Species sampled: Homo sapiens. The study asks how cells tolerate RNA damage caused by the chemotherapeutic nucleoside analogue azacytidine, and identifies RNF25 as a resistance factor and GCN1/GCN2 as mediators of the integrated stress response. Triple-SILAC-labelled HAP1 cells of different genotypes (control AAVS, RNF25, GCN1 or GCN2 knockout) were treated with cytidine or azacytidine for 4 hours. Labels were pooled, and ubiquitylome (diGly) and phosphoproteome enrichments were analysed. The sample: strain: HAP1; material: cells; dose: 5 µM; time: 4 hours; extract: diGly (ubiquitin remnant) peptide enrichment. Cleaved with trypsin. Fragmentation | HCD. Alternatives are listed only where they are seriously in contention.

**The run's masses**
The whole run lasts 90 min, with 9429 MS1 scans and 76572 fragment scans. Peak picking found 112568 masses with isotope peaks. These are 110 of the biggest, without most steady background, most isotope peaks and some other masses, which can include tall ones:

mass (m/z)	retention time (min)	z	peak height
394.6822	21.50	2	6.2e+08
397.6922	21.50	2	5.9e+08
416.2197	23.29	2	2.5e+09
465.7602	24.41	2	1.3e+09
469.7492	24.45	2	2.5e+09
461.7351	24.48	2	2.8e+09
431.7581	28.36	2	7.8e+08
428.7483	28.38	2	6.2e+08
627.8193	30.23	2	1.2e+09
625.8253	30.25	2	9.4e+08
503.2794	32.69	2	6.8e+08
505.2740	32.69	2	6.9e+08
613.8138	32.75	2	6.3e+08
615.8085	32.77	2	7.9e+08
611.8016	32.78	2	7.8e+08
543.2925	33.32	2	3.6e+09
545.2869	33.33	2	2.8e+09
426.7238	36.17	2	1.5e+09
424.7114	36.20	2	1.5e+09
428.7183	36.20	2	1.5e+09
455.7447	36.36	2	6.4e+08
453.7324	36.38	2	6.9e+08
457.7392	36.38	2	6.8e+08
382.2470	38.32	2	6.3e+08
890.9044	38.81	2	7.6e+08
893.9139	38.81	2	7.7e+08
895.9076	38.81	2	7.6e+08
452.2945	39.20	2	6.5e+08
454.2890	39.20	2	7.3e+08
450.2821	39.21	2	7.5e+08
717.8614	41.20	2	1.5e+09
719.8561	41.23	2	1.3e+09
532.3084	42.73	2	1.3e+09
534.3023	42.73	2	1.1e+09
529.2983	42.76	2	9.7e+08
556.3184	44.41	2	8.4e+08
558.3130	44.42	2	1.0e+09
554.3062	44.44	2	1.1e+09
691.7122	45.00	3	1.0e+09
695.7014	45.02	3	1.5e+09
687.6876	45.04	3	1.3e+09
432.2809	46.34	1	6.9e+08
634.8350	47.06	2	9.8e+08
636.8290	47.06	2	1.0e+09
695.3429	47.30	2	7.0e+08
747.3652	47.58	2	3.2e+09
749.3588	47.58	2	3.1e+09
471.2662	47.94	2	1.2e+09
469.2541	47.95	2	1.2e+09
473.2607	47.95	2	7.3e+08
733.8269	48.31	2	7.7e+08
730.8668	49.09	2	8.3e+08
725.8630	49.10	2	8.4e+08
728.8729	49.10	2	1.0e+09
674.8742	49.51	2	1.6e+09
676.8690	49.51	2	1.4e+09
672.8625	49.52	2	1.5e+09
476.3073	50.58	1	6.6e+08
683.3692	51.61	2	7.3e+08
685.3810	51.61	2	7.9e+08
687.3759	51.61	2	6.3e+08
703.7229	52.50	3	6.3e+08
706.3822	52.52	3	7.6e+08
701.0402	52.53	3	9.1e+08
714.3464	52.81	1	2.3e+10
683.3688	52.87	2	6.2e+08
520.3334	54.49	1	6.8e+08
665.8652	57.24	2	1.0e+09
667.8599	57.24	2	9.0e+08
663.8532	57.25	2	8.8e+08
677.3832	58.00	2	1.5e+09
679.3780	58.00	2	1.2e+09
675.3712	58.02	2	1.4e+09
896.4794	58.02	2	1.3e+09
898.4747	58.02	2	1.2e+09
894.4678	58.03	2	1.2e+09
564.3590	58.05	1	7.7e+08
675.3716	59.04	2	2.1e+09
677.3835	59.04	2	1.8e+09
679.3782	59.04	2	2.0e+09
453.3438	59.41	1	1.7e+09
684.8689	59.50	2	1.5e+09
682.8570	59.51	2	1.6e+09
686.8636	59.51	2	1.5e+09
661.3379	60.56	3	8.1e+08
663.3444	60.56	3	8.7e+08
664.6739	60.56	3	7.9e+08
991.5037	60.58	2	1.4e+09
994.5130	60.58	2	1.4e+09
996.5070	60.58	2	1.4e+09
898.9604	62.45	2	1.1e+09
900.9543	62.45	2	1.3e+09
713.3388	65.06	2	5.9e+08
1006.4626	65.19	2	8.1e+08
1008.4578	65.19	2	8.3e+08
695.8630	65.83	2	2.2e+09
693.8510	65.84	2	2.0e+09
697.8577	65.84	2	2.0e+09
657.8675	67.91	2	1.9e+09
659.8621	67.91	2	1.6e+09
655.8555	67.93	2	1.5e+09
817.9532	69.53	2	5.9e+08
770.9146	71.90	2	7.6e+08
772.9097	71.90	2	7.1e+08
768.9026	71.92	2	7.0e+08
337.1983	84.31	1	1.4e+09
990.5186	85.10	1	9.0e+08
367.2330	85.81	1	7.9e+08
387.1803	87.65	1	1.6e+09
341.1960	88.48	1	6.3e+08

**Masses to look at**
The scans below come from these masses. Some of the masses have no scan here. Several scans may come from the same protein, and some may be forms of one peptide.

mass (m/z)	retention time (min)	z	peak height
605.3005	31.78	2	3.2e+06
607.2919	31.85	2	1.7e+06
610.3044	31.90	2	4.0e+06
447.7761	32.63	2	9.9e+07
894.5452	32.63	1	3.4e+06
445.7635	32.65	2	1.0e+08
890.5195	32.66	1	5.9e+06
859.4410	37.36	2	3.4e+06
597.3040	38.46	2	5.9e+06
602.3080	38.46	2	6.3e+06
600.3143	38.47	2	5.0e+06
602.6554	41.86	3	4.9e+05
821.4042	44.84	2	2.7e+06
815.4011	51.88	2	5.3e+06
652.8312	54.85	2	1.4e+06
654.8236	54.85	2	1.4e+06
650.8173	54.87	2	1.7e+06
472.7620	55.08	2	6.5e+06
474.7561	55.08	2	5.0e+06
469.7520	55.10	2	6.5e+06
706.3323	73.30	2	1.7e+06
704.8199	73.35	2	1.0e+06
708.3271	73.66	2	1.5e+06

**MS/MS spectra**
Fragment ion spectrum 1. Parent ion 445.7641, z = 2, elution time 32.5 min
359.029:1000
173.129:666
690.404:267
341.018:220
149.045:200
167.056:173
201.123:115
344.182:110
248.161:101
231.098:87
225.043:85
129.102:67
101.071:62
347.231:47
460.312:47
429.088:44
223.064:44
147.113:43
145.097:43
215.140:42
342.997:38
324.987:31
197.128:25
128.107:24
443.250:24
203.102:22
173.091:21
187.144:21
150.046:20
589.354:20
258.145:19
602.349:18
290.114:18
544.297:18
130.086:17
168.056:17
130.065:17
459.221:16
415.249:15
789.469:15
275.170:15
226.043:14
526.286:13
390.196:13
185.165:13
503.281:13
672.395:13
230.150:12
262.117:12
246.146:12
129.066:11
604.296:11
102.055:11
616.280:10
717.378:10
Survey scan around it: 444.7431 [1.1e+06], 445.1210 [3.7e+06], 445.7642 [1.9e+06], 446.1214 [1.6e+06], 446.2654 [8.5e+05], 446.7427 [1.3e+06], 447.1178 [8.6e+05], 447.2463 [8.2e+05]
ID: TVTELVTK (0.99)
Labelled peaks: 102.055 is imm. E, 129.102 is y1-H2O, 130.086 is y1-NH3, 147.113 is y1, 173.129 is a2, 201.123 is b2, 230.150 is y2-H2O, 248.161 is y2, 344.182 is int TEL, 347.231 is y3, 443.250 is int VTEL, 460.312 is y4, 526.286 is b5-H2O, 544.297 is b5, 589.354 is y5, 672.395 is y6-H2O, 690.404 is y6, 789.469 is y7

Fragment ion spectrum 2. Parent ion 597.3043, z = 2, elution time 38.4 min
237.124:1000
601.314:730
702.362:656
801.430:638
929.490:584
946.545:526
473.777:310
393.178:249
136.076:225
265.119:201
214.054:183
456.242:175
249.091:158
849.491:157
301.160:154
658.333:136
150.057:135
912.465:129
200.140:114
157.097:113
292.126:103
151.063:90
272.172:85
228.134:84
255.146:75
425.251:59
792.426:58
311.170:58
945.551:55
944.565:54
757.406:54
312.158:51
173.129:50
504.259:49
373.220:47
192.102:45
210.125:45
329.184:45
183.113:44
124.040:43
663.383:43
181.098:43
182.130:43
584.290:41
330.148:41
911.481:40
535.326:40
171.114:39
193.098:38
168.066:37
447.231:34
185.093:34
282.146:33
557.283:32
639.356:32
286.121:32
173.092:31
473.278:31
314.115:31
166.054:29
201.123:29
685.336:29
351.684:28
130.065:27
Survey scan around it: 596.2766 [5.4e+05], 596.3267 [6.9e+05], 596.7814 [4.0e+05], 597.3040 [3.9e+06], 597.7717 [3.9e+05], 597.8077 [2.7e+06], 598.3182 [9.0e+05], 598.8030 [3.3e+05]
ID: TYQVTPMTPR (0.99)
Labelled peaks: 136.076 is imm. Y, 173.129 is int VT-CO, 183.113 is int VT-H2O, 200.140 is int QV-CO, 201.123 is int VT, 228.134 is int QV, 237.124 is a2, 255.146 is y2-NH3, 265.119 is b2, 272.172 is y2, 301.160 is y5^2, 311.170 is int QVT-H2O, 329.184 is int QVT, 330.148 is int TPM, 351.684 is y6^2, 373.220 is y3, 393.178 is b3, 456.242 is y8-H2O^2, 504.259 is y4, 584.290 is y5-NH3, 601.314 is y5, 685.336 is y6-NH3, 702.362 is y6, 801.430 is y7, 911.481 is y8-H2O, 912.465 is y8-NH3, 929.490 is y8

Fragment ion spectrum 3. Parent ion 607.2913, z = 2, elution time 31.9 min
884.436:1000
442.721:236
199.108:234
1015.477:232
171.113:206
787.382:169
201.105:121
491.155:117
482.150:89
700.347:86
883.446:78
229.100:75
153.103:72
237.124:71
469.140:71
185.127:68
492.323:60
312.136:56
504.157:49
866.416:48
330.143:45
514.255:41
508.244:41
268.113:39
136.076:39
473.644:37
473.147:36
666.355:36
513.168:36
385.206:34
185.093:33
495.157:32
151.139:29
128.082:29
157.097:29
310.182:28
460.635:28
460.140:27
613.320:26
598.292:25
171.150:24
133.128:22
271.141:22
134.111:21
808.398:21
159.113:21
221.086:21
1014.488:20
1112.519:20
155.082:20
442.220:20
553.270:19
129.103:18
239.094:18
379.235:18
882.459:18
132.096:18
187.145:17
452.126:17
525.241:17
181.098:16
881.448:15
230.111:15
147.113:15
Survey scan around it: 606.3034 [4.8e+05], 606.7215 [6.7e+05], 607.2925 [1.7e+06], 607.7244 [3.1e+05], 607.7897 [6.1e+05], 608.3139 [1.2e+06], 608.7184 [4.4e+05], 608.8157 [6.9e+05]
ID: TPMPSSVEAER(+10.01) (0.99)
Labelled peaks: 157.097 is int PS-CO, 171.113 is a2, 181.098 is b2-H2O, 185.093 is int PS, 185.127 is y1, 199.108 is b2, 201.105 is int PM-CO, 229.100 is int PM, 312.136 is b3-H2O, 385.206 is y3, 442.721 is y8^2, 508.244 is y9^2, 514.255 is y4, 598.292 is parent-H2O^2, 613.320 is y5, 787.382 is y7, 866.416 is y8-H2O, 884.436 is y8, 1015.477 is y9, 1112.519 is y10

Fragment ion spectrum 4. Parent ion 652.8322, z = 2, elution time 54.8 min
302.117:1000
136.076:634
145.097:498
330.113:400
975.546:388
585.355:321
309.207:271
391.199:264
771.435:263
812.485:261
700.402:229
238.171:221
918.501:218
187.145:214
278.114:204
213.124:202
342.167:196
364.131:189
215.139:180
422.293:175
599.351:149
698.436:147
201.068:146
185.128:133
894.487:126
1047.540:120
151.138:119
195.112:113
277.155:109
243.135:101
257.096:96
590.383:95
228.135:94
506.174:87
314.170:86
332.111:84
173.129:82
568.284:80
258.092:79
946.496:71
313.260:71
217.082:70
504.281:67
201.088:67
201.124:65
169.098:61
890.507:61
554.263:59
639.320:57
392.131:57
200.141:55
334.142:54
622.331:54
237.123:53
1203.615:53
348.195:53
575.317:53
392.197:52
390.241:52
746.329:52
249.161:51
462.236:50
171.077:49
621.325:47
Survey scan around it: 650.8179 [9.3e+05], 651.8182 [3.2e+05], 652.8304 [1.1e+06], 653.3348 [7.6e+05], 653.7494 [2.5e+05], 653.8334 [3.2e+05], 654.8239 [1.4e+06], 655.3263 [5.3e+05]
ID: TC[+125.0477]YNIYLASK[+4.0251] (0.90)
Labelled peaks: 136.076 is imm. Y, 151.138 is y1, 185.128 is int LA, 200.141 is int NI-CO, 228.135 is int NI, 238.171 is y2, 249.161 is int IY-CO, 277.155 is int IY, 278.114 is int YN, 302.117 is a2, 309.207 is y3, 330.113 is b2, 348.195 is int YLA, 364.131 is int C[+125.0477]Y-CO, 390.241 is int IYL, 391.199 is int YNI, 392.131 is int C[+125.0477]Y, 422.293 is y4, 504.281 is int NIYL, 506.174 is int C[+125.0477]YN, 554.263 is int YNIY, 585.355 is y5, 698.436 is y6, 812.485 is y7, 975.546 is y8, 1203.615 is y9

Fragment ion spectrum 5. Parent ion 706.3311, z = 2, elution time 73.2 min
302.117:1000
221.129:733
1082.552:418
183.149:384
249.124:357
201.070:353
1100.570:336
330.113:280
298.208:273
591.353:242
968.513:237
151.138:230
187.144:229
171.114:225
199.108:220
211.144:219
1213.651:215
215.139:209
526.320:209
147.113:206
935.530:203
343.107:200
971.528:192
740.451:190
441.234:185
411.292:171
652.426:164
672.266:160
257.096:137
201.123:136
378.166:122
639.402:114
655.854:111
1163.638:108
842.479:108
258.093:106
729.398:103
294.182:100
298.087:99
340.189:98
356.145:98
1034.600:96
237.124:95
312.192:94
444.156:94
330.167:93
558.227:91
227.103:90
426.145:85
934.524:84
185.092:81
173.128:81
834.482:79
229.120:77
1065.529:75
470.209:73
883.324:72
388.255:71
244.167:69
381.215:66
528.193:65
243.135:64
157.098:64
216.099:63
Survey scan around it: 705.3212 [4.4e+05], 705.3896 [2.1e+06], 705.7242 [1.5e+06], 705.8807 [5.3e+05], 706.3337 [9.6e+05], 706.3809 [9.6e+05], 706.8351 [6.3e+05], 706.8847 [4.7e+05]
ID: TC[+125.0477]NC[+125.0477]TLDIFK[+4.0251] (0.90)
Labelled peaks: 151.138 is y1, 298.208 is y2, 302.117 is a2, 330.113 is b2, 330.167 is int TLD, 411.292 is y3, 426.145 is b3-H2O, 444.156 is b3, 526.320 is y4, 558.227 is int C[+125.0477]TLD, 639.402 is y5, 740.451 is y6, 968.513 is y7, 1065.529 is y8-NH3, 1082.552 is y8

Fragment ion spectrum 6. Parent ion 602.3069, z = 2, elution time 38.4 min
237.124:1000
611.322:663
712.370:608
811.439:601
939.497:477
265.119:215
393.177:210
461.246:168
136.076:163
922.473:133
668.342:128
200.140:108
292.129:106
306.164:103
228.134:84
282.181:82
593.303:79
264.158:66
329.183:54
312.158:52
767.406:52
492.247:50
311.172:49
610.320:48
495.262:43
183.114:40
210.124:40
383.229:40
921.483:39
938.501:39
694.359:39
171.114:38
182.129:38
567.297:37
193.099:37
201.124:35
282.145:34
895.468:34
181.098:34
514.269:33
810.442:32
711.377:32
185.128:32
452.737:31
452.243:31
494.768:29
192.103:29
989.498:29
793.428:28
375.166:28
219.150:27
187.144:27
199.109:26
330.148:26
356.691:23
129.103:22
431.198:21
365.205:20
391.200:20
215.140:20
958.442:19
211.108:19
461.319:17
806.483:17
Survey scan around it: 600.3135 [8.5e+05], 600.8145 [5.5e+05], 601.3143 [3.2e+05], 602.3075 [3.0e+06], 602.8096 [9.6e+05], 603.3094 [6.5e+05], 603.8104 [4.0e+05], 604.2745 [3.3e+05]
Against scan 2, this peptide measures about 10.01 Da heavier. Recurring here: that scan's b2 and b3. Moved by the same mass, divided by the ion's charge: that scan's y2 to 282.181, y3 to 383.229, y4 to 514.269, y5 to 611.322, y5^2 to 306.164.
ID: TYQVTPMTPR(+10.01) (0.99)
Labelled peaks: 136.076 is imm. Y, 171.114 is int TP-CO, 181.098 is int TP-H2O, 183.114 is int VT-H2O, 185.128 is y1, 199.109 is int TP, 200.140 is int QV-CO, 201.124 is int VT, 228.134 is int QV, 237.124 is a2, 265.119 is b2, 282.181 is y2, 292.129 is int YQ, 306.164 is y5^2, 311.172 is int QVT-H2O, 329.183 is int QVT, 330.148 is int TPM, 356.691 is y6^2, 375.166 is b3-H2O, 383.229 is y3, 391.200 is int YQV, 393.177 is b3, 431.198 is int TPMT, 461.246 is y8-H2O^2, 492.247 is b4, 514.269 is y4, 611.322 is y5, 694.359 is y6-H2O, 712.370 is y6, 793.428 is y7-H2O, 811.439 is y7, 921.483 is y8-H2O, 922.473 is y8-NH3, 939.497 is y8

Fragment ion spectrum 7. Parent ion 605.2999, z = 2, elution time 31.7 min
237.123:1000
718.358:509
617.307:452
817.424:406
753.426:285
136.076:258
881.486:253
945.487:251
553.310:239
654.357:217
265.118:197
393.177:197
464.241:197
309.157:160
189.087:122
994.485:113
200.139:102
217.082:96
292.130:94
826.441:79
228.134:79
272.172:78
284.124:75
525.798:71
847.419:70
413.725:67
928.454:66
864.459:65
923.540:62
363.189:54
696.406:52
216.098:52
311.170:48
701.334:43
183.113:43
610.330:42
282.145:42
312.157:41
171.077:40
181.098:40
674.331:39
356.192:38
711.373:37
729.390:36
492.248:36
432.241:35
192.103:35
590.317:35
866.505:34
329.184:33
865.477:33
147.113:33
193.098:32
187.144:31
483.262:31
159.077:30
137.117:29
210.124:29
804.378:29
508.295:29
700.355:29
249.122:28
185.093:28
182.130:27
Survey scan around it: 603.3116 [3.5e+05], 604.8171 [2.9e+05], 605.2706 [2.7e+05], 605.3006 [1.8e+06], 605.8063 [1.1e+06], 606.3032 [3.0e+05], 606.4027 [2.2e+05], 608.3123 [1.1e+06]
Compared with scan 2, the neutral mass is about 15.99 Da heavier. The peaks in common include scan 2's b2, b3 and y2. Shifted by that mass, divided by the ion's charge: that scan's y5 to 617.307, y5^2 to 309.157, y6 to 718.358, y7 to 817.424, y8 to 945.487.
ID: TYQVTPM(+15.99)TPR (0.99)
Labelled peaks: 136.076 is imm. Y, 200.139 is int QV-CO, 228.134 is int QV, 237.123 is a2, 265.118 is b2, 272.172 is y2, 292.130 is int YQ, 309.157 is y5^2, 311.170 is int QVT-H2O, 329.184 is int QVT, 356.192 is y3-NH3, 393.177 is b3, 464.241 is y8-H2O^2, 492.248 is b4, 553.310 is y5-CH4SO, 617.307 is y5, 654.357 is y6-CH4SO, 701.334 is y6-NH3, 718.358 is y6, 753.426 is y7-CH4SO, 817.424 is y7, 881.486 is y8-CH4SO, 928.454 is y8-NH3, 945.487 is y8

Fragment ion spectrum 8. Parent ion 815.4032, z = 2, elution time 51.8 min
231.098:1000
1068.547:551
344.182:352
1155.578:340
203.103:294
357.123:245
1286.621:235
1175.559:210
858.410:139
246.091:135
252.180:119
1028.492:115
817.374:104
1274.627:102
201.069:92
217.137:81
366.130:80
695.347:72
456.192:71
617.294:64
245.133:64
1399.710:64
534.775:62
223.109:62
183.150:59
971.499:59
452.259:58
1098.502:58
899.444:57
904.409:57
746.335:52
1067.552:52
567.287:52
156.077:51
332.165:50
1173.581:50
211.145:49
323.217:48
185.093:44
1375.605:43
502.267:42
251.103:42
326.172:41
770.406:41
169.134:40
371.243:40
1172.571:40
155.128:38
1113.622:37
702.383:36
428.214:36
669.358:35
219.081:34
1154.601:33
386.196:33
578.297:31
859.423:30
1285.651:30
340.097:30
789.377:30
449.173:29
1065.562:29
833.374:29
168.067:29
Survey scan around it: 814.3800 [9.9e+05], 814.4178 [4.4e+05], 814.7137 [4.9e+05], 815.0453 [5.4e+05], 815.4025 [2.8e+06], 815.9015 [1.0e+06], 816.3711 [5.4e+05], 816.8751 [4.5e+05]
ID: TEIMSPLYQDEAPK(+8.01) (0.99)
Labelled peaks: 155.128 is y1, 183.150 is int PL-CO, 185.093 is int SP, 201.069 is int MS-H2O, 203.103 is a2, 211.145 is int PL, 217.137 is int IM-CO, 219.081 is int MS, 231.098 is b2, 245.133 is int IM, 252.180 is y2, 323.217 is y3, 326.172 is b3-H2O, 332.165 is int IMS, 344.182 is b3, 452.259 is y4, 502.267 is int PLYQ, 534.775 is y9^2, 567.287 is y5, 578.297 is y10^2, 617.294 is int PLYQD, 695.347 is y6, 746.335 is int PLYQDE, 858.410 is y7, 971.499 is y8, 1068.547 is y9, 1155.578 is y10, 1286.621 is y11, 1399.710 is y12

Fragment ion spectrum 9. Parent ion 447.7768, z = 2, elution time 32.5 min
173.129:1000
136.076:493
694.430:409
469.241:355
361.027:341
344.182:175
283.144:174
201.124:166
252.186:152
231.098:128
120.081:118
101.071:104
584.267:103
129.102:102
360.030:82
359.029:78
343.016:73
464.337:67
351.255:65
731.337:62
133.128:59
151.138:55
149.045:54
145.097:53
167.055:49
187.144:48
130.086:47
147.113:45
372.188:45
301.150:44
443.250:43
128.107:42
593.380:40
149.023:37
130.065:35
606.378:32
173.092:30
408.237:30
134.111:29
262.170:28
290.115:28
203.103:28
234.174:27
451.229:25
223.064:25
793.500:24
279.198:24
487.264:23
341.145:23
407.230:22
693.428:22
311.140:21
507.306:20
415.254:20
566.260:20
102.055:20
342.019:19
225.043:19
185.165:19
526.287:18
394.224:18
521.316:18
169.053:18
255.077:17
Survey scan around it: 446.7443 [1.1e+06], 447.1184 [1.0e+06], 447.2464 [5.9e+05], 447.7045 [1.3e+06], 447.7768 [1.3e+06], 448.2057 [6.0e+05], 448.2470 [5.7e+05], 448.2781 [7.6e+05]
Compared with scan 1, this peptide measures about 4.03 Da heavier. Recurring here: that scan's b2. Moved by the same mass: that scan's y1 to 151.138, y2 to 252.186, y3 to 351.255, y4 to 464.337, y5 to 593.380.
ID: TVTELVTK(+4.03) (0.99)
Labelled peaks: 102.055 is imm. E, 133.128 is y1-H2O, 134.111 is y1-NH3, 151.138 is y1, 173.129 is a2, 201.124 is b2, 234.174 is y2-H2O, 252.186 is y2, 344.182 is int TEL, 351.255 is y3, 443.250 is int VTEL, 464.337 is y4, 526.287 is b5-H2O, 593.380 is y5, 694.430 is y6, 793.500 is y7

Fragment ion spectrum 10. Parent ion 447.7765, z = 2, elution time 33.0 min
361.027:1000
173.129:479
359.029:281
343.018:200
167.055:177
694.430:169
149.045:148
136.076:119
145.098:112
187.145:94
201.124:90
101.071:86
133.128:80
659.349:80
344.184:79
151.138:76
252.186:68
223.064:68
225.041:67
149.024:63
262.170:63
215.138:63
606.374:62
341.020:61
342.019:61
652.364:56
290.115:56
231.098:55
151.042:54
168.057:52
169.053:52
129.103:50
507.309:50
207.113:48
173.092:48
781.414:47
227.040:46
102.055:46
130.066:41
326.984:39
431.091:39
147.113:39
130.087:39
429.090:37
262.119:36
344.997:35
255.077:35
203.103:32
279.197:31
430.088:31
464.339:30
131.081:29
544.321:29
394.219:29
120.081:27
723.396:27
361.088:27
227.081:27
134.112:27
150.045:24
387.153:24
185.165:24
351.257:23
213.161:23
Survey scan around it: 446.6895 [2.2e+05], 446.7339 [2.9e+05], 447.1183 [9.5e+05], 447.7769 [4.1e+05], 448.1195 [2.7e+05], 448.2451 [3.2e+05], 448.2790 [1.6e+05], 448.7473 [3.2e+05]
Same precursor as scan 9 and at about the same time. Shared peaks include that scan's b2, y1, y2, y3, y4 and y6.
ID: TVTELVTK(+4.03) (0.80); else none of these (0.20)
Labelled peaks: 102.055 is imm. E, 133.128 is y1-H2O, 134.112 is y1-NH3, 151.138 is y1, 173.129 is a2, 201.124 is b2, 252.186 is y2, 351.257 is y3, 464.339 is y4, 694.430 is y6

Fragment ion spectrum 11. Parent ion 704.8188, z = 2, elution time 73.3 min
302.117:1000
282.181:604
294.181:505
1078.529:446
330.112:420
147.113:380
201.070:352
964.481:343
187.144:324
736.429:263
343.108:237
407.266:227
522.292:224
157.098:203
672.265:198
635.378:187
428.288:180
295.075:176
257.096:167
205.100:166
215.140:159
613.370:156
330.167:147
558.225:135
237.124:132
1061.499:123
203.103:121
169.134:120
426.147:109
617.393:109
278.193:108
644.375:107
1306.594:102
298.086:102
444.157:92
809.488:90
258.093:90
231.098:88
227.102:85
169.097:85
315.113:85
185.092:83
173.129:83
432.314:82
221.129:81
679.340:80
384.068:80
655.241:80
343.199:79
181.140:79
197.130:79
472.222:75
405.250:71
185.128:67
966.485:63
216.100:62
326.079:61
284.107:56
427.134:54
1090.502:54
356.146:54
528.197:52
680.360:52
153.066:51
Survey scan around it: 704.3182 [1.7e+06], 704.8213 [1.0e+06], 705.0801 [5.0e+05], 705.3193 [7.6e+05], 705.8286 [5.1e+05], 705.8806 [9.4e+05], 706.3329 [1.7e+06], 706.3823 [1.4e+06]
ID: TC[+125.0477]NC[+125.0477]TLDIFK isolated at M+1 (0.90)
Labelled peaks: 147.113 is y1, 187.144 is int TL-CO, 197.130 is int TL-H2O, 215.140 is int TL, 294.181 is y2, 302.117 is a2, 315.113 is int C[+125.0477]N-CO, 330.112 is b2, 330.167 is int TLD, 343.108 is int C[+125.0477]N, 407.266 is y3, 426.147 is b3-H2O, 427.134 is b3-NH3, 444.157 is b3, 522.292 is y4, 558.225 is int C[+125.0477]TLD, 635.378 is y5, 736.429 is y6, 964.481 is y7, 1061.499 is y8-NH3, 1078.529 is y8, 1306.594 is y9

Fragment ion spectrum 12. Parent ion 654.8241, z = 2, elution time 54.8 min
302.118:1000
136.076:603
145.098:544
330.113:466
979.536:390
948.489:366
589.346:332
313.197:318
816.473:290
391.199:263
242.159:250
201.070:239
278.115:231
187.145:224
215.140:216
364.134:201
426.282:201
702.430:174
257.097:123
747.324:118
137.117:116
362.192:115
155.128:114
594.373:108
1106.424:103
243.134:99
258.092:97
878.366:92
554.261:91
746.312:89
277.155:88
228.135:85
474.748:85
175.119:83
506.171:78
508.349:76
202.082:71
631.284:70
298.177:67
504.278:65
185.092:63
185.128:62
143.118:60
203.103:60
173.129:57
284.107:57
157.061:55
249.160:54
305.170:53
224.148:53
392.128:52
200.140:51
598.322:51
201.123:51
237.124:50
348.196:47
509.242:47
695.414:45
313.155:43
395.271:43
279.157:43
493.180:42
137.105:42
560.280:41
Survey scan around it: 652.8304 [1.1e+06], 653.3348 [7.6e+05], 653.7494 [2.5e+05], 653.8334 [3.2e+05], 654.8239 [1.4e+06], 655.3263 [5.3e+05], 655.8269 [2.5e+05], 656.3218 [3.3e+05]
Relative to scan 4, the neutral mass is about 3.98 Da heavier. Recurring here: that scan's b2. Shifted by that mass: that scan's y2 to 242.159, y3 to 313.197, y4 to 426.282, y5 to 589.346, y6 to 702.430.
ID: TC[+125.0477]YNIYLASK[+8.0142] (0.90)
Labelled peaks: 136.076 is imm. Y, 137.117 is y1-H2O, 155.128 is y1, 185.128 is int LA, 200.140 is int NI-CO, 224.148 is y2-H2O, 228.135 is int NI, 242.159 is y2, 249.160 is int IY-CO, 277.155 is int IY, 278.115 is int YN, 302.118 is a2, 313.197 is y3, 330.113 is b2, 348.196 is int YLA, 364.134 is int C[+125.0477]Y-CO, 391.199 is int YNI, 392.128 is int C[+125.0477]Y, 426.282 is y4, 493.180 is b3, 506.171 is int C[+125.0477]YN, 554.261 is int YNIY, 589.346 is y5, 702.430 is y6, 816.473 is y7, 979.536 is y8

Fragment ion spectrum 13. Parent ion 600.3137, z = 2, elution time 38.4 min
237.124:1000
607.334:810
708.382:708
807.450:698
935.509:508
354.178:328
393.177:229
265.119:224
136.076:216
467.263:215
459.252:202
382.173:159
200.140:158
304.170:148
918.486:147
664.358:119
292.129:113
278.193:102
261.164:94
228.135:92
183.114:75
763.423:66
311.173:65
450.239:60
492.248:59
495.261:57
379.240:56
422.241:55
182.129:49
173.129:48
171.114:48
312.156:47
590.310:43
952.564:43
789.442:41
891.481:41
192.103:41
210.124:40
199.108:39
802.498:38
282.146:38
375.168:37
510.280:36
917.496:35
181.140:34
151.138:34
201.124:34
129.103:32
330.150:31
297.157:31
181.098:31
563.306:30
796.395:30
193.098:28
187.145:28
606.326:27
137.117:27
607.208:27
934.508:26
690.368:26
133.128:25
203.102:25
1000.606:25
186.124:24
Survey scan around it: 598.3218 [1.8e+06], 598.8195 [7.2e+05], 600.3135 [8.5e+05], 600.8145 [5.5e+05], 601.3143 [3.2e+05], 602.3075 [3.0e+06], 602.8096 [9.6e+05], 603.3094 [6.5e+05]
Relative to scan 2, the neutral mass is about 6.02 Da heavier. Shared peaks include scan 2's b2 and b3. Moved by the same mass, divided by the ion's charge: scan 2's y2 to 278.193, y3 to 379.240, y4 to 510.280, y5 to 607.334, y5^2 to 304.170.
ID: TYQVTPMTPR(+6.02) (0.99)
Labelled peaks: 136.076 is imm. Y, 171.114 is int TP-CO, 173.129 is int VT-CO, 181.098 is int TP-H2O, 181.140 is y1, 183.114 is int VT-H2O, 199.108 is int TP, 200.140 is int QV-CO, 201.124 is int VT, 228.135 is int QV, 237.124 is a2, 261.164 is y2-NH3, 265.119 is b2, 278.193 is y2, 292.129 is int YQ, 304.170 is y5^2, 330.150 is int TPM, 375.168 is b3-H2O, 379.240 is y3, 393.177 is b3, 459.252 is y8-H2O^2, 492.248 is b4, 510.280 is y4, 590.310 is y5-NH3, 607.334 is y5, 690.368 is y6-H2O, 708.382 is y6, 789.442 is y7-H2O, 807.450 is y7, 917.496 is y8-H2O, 918.486 is y8-NH3, 935.509 is y8

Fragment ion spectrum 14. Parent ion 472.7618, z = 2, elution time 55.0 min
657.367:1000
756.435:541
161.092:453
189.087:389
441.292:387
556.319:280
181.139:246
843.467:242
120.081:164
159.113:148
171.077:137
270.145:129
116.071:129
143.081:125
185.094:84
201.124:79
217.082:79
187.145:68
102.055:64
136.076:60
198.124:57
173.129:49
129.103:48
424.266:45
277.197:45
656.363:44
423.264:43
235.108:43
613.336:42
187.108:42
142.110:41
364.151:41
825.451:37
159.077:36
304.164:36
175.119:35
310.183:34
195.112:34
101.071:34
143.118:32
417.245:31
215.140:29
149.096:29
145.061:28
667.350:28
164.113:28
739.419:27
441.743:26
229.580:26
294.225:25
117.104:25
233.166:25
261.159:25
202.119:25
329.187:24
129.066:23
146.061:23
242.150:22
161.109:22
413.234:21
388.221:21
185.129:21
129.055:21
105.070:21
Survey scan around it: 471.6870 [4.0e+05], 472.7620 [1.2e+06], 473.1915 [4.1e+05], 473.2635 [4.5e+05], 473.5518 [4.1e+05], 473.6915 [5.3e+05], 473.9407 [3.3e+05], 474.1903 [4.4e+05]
ID: TSVTDFLR(+6.02) (0.99)
Labelled peaks: 120.081 is imm. F, 159.113 is int SV-CO, 161.092 is a2, 164.113 is y1-NH3, 171.077 is b2-H2O, 173.129 is int VT-CO, 181.139 is y1, 187.108 is int SV, 189.087 is b2, 201.124 is int VT, 217.082 is int TD, 233.166 is int FL-CO, 261.159 is int FL, 270.145 is b3-H2O, 277.197 is y2-NH3, 294.225 is y2, 329.187 is y5^2, 364.151 is int TDF, 413.234 is y7-H2O^2, 424.266 is y3-NH3, 441.292 is y3, 556.319 is y4, 657.367 is y5, 756.435 is y6, 825.451 is y7-H2O, 843.467 is y7

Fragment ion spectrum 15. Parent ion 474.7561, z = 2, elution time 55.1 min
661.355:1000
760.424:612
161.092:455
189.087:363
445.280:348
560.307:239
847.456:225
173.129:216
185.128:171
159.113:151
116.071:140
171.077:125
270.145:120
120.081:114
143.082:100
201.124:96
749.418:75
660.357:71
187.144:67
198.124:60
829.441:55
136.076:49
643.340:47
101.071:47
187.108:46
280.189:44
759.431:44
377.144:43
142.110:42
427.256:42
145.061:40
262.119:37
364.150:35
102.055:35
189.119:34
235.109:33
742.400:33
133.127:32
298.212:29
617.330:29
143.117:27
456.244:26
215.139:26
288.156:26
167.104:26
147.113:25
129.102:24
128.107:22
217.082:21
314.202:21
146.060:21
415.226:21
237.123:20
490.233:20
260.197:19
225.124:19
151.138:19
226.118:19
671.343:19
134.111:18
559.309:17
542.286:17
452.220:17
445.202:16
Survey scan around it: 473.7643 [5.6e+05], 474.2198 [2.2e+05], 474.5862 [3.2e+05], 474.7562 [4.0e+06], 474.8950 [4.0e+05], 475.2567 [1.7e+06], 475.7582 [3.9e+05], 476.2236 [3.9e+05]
Relative to scan 14, this peptide measures about 3.99 Da heavier. Recurring here: scan 14's b2. Shifted by that mass: scan 14's y1 to 185.128, y2 to 298.212, y3 to 445.280, y4 to 560.307, y5 to 661.355.
ID: TSVTDFLR(+10.01) (0.99)
Labelled peaks: 120.081 is imm. F, 159.113 is int SV-CO, 161.092 is a2, 171.077 is b2-H2O, 173.129 is int VT-CO, 185.128 is y1, 187.108 is int SV, 189.087 is b2, 201.124 is int VT, 217.082 is int TD, 270.145 is b3-H2O, 288.156 is b3, 298.212 is y2, 364.150 is int TDF, 415.226 is y7-H2O^2, 445.280 is y3, 560.307 is y4, 643.340 is y5-H2O, 661.355 is y5, 760.424 is y6, 829.441 is y7-H2O, 847.456 is y7

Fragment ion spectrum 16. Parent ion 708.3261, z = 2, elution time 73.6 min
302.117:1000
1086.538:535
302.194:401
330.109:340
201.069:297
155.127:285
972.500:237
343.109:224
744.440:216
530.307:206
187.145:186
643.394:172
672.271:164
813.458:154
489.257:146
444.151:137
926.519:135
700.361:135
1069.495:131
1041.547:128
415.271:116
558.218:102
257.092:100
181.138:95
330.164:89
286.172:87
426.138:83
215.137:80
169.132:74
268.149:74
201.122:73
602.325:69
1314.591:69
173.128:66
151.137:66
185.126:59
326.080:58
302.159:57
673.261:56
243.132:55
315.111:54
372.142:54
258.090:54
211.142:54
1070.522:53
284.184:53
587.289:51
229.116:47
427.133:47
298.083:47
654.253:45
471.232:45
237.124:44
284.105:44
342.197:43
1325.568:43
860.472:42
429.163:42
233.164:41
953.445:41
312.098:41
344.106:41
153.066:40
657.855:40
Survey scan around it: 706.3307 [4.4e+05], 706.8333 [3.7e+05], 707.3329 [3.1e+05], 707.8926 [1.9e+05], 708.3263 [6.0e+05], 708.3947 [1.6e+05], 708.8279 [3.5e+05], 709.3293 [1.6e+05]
Relative to scan 5, the neutral mass is about 3.99 Da heavier. Shared peaks include scan 5's b2 and b3. Shifted by that mass: scan 5's y1 to 155.127, y2 to 302.194, y3 to 415.271, y4 to 530.307, y5 to 643.394.
ID: TC[+125.0477]NC[+125.0477]TLDIFK[+8.0142] (0.90)
Labelled peaks: 155.127 is y1, 187.145 is int TL-CO, 201.122 is int LD-CO, 215.137 is int TL, 229.116 is int LD, 284.184 is y2-H2O, 302.117 is a2, 302.194 is y2, 312.098 is b2-H2O, 315.111 is int C[+125.0477]N-CO, 330.109 is b2, 330.164 is int TLD, 343.109 is int C[+125.0477]N, 415.271 is y3, 426.138 is b3-H2O, 427.133 is b3-NH3, 444.151 is b3, 530.307 is y4, 643.394 is y5, 744.440 is y6, 972.500 is y7, 1069.495 is y8-NH3, 1086.538 is y8, 1314.591 is y9

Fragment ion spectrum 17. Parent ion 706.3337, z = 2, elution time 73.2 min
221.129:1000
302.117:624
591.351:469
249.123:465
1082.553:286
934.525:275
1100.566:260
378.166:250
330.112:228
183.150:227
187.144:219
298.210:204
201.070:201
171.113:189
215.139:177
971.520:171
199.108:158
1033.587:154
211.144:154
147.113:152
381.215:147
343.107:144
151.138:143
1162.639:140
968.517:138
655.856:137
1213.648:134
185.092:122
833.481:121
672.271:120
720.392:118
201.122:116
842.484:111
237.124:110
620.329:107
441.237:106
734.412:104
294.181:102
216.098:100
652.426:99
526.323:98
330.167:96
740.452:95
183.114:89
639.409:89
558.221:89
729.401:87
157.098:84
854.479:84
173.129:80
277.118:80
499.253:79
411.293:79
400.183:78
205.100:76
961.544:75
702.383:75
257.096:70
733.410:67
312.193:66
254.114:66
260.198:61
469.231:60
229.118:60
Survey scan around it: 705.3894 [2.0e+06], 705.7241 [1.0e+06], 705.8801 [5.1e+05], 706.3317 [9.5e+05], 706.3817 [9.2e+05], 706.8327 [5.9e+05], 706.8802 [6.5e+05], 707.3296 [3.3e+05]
Same precursor as scan 5 and at about the same time. Recurring here: scan 5's y1, y2, y3, y4, y5, y6, y7 and y8.
ID: TC[+125.0477]NC[+125.0477]TLDIFK[+4.0251] (0.90)
Labelled peaks: 151.138 is y1, 298.210 is y2, 302.117 is a2, 330.112 is b2, 411.293 is y3, 526.323 is y4, 639.409 is y5, 740.452 is y6, 968.517 is y7, 1082.553 is y8

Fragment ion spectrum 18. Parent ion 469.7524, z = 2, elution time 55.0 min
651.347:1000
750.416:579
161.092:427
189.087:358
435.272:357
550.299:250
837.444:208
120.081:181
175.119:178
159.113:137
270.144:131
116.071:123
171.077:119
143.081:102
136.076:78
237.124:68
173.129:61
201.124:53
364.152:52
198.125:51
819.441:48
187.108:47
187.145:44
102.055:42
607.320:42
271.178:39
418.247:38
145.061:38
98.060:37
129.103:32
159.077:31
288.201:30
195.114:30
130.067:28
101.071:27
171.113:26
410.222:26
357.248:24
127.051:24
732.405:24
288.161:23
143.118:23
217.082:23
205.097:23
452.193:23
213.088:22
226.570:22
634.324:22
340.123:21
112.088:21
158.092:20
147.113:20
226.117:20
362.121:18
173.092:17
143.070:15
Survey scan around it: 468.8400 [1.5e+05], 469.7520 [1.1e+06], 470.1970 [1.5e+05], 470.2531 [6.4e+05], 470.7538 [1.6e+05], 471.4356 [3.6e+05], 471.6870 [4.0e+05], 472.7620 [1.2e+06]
Against scan 14, the neutral mass is about 6.02 Da lighter. Shared peaks include scan 14's b2. Moved by the same mass: that scan's y1 to 175.119, y2 to 288.201, y3 to 435.272, y4 to 550.299, y5 to 651.347.
ID: TSVTDFLR (0.99)
Labelled peaks: 112.088 is imm. R-NH3, 120.081 is imm. F, 158.092 is y1-NH3, 159.113 is int SV-CO, 161.092 is a2, 171.077 is b2-H2O, 173.129 is int VT-CO, 175.119 is y1, 187.108 is int SV, 189.087 is b2, 201.124 is int VT, 217.082 is int TD, 270.144 is b3-H2O, 271.178 is y2-NH3, 288.201 is y2, 364.152 is int TDF, 410.222 is y7-H2O^2, 418.247 is y3-NH3, 435.272 is y3, 550.299 is y4, 634.324 is y5-NH3, 651.347 is y5, 732.405 is y6-H2O, 750.416 is y6, 819.441 is y7-H2O, 837.444 is y7

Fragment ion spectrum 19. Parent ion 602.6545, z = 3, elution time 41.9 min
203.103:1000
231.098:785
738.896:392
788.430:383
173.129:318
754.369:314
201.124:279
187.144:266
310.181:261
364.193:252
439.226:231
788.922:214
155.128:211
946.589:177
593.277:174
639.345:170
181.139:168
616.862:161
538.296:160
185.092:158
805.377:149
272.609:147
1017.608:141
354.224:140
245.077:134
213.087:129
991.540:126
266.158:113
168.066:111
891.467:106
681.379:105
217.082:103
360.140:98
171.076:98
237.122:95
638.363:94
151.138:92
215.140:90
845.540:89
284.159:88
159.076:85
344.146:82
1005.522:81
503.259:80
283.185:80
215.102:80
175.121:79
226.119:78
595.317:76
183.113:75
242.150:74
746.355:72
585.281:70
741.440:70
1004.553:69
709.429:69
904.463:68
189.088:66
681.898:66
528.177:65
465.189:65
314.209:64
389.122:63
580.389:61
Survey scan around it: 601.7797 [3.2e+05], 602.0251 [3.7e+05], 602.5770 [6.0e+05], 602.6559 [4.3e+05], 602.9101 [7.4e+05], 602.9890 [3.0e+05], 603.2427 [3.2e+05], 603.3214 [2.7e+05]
ID: TEVDESQATK(+8.01)EILAQK(+8.01) (0.99)
Labelled peaks: 155.128 is y1, 189.088 is int ES-CO, 203.103 is a2, 213.087 is b2-H2O, 215.102 is int VD, 217.082 is int ES, 231.098 is b2, 245.077 is int DE, 266.158 is y2-NH3, 283.185 is y2, 344.146 is int EVD, 354.224 is y3, 580.389 is y5, 616.862 is y11^2, 681.379 is y12^2, 709.429 is y6, 738.896 is y13^2, 788.430 is y14^2, 845.540 is y7, 946.589 is y8

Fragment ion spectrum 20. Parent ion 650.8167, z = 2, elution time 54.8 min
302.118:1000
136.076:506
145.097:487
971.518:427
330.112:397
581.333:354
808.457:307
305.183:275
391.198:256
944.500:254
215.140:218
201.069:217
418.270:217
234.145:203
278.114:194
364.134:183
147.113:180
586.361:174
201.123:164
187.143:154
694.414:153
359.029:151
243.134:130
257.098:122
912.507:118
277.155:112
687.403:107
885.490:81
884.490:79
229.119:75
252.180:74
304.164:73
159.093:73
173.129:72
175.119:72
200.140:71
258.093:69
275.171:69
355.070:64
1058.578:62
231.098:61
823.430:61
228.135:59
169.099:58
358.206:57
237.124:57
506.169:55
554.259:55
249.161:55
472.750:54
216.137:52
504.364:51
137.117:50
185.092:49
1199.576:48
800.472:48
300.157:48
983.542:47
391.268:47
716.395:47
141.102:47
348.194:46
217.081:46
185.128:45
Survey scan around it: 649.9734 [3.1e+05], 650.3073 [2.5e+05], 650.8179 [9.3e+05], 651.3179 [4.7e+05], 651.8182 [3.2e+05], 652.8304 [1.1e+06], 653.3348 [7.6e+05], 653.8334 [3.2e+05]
Compared with scan 4, the neutral mass is about 4.03 Da lighter. The peaks in common include that scan's b2. Moved by the same mass: scan 4's y2 to 234.145, y3 to 305.183, y4 to 418.270, y5 to 581.333, y6 to 694.414.
ID: TC[+125.0477]YNIYLASK (0.90)
Labelled peaks: 136.076 is imm. Y, 147.113 is y1, 185.128 is int LA, 200.140 is int NI-CO, 216.137 is y2-H2O, 228.135 is int NI, 234.145 is y2, 249.161 is int IY-CO, 277.155 is int IY, 278.114 is int YN, 302.118 is a2, 305.183 is y3, 330.112 is b2, 348.194 is int YLA, 391.198 is int YNI, 418.270 is y4, 506.169 is int C[+125.0477]YN, 554.259 is int YNIY, 581.333 is y5, 694.414 is y6, 808.457 is y7, 971.518 is y8, 1199.576 is y9

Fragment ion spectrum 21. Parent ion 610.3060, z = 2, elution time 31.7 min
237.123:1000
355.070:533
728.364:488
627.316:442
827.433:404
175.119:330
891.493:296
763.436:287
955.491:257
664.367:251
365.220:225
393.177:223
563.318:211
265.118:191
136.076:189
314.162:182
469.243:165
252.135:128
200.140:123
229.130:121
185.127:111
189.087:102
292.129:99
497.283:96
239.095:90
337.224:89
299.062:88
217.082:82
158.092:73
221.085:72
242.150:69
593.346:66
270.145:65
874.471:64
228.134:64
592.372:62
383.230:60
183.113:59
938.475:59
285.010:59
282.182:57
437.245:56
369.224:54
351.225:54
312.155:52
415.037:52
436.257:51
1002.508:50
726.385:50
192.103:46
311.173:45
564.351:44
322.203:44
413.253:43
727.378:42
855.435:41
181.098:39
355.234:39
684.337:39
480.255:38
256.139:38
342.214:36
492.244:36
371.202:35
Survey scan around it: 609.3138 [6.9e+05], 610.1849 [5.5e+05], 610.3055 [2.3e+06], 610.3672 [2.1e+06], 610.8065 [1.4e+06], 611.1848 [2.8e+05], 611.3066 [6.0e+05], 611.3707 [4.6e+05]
Against scan 7, this peptide measures about 10.01 Da heavier. The peaks in common include that scan's b2, b3 and b4. Shifted by that mass, divided by the ion's charge: scan 7's y2 to 282.182, y5 to 627.316, y5^2 to 314.162, y6 to 728.364, y7 to 827.433.
ID: TYQVTPM(+15.99)TPR(+10.01) (0.99)
Labelled peaks: 136.076 is imm. Y, 185.127 is y1, 200.140 is int QV-CO, 228.134 is int QV, 237.123 is a2, 265.118 is b2, 282.182 is y2, 292.129 is int YQ, 314.162 is y5^2, 365.220 is y3-H2O, 383.230 is y3, 393.177 is b3, 469.243 is y8-H2O^2, 492.244 is b4, 563.318 is y5-CH4SO, 627.316 is y5, 664.367 is y6-CH4SO, 728.364 is y6, 763.436 is y7-CH4SO, 827.433 is y7, 891.493 is y8-CH4SO, 955.491 is y8

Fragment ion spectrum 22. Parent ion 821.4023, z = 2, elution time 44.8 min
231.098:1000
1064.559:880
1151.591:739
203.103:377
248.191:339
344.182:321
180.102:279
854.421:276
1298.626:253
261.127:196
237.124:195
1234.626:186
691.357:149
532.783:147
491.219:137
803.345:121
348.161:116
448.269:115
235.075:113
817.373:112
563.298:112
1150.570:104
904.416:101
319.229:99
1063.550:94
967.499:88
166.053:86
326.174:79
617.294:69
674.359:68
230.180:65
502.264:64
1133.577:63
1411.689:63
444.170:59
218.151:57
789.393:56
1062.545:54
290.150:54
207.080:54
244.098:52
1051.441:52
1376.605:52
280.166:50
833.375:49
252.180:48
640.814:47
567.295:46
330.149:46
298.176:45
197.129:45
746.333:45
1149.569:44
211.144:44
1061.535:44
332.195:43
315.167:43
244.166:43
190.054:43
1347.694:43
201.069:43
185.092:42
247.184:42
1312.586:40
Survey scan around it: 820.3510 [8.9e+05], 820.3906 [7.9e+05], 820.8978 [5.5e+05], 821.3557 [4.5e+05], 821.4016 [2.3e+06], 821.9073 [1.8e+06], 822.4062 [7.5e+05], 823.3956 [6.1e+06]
Compared with scan 8, this peptide measures about 12.00 Da heavier. The peaks in common include scan 8's b2 and b3. Moved by the same mass: scan 8's y11 to 1298.626.
ID: TEIM(+15.99)SPLYQDEAPK(+4.03) (0.99)
Labelled peaks: 185.092 is int SP, 203.103 is a2, 207.080 is int M(+15.99)S-CO, 211.144 is int PL, 230.180 is y2-H2O, 231.098 is b2, 235.075 is int M(+15.99)S, 248.191 is y2, 261.127 is int IM(+15.99), 280.166 is int SPL-H2O, 298.176 is int SPL, 319.229 is y3, 326.174 is b3-H2O, 330.149 is int IM(+15.99)S-H2O, 344.182 is b3, 348.161 is int IM(+15.99)S, 444.170 is int QDEA, 448.269 is y4, 491.219 is b4, 502.264 is int PLYQ, 532.783 is y9^2, 563.298 is y5, 567.295 is y10-H2O^2, 617.294 is int PLYQD, 640.814 is y11-H2O^2, 691.357 is y6, 746.333 is int PLYQDE, 854.421 is y7, 967.499 is y8, 1064.559 is y9, 1133.577 is y10-H2O, 1151.591 is y10, 1234.626 is y11-CH4SO, 1298.626 is y11, 1376.605 is b12-H2O

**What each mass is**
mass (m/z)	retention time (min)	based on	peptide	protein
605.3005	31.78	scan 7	TYQVTPM(+15.99)TPR	DLGAP5
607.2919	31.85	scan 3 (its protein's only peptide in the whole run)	TPMPSSVEAER(+10.01)	NDE1 (rests on one peptide)
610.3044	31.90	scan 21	TYQVTPM(+15.99)TPR(+10.01)	DLGAP5
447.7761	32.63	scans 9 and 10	TVTELVTK(+4.03)	FTSJ3
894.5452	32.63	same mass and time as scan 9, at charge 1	TVTELVTK(+4.03)	FTSJ3
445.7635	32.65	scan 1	TVTELVTK	FTSJ3
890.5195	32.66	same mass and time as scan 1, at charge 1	TVTELVTK	FTSJ3
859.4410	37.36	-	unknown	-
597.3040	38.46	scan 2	TYQVTPMTPR	DLGAP5
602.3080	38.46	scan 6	TYQVTPMTPR(+10.01)	DLGAP5
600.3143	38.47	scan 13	TYQVTPMTPR(+6.02)	DLGAP5
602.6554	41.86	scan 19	TEVDESQATK(+8.01)EILAQK(+8.01)	DLGAP5
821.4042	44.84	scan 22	TEIM(+15.99)SPLYQDEAPK(+4.03)	FTSJ3
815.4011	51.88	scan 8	TEIMSPLYQDEAPK(+8.01)	FTSJ3
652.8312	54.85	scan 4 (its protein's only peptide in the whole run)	TC[+125.0477]YNIYLASK[+4.0251]	ARFGEF1 (or a close relative) (rests on one peptide)
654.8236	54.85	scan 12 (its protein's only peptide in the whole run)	TC[+125.0477]YNIYLASK[+8.0142]	ARFGEF1 (or a close relative) (rests on one peptide)
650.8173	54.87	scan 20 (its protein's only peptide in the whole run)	TC[+125.0477]YNIYLASK	ARFGEF1 (or a close relative) (rests on one peptide)
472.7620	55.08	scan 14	TSVTDFLR(+6.02)	FTSJ3
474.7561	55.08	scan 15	TSVTDFLR(+10.01)	FTSJ3
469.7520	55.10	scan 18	TSVTDFLR	FTSJ3
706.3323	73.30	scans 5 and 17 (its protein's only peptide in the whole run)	TC[+125.0477]NC[+125.0477]TLDIFK[+4.0251]	ARFGEF1 (rests on one peptide)
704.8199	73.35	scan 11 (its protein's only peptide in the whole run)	TC[+125.0477]NC[+125.0477]TLDIFK isolated at M+1	ARFGEF1 (rests on one peptide)
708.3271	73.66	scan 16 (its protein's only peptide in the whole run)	TC[+125.0477]NC[+125.0477]TLDIFK[+8.0142]	ARFGEF1 (rests on one peptide)

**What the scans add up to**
- Scans 1, 8, 9, 14, 15, 18 and 22: 3 peptides of pre-rRNA 2'-O-ribose RNA methyltransferase FTSJ3 (FTSJ3, Q8IY81). These scans cover residues 226-233, 252-259 and 580-593 of its 847 residues. Scan 10 may belong here too.
- Scans 2, 6, 7, 13, 19 and 21: 2 peptides of Disks large-associated protein 5 (DLGAP5, Q15398). These scans cover residues 322-331 and 348-363 of its 846 residues.
- Scans 4, 5, 11, 12, 16, 17 and 20: 2 peptides of Brefeldin A-inhibited guanine nucleotide-exchange protein 1 (ARFGEF1, Q9Y6D6). These scans cover residues 177-186 and 1523-1532 of its 1849 residues. 1 of the peptides could also come from a close relative.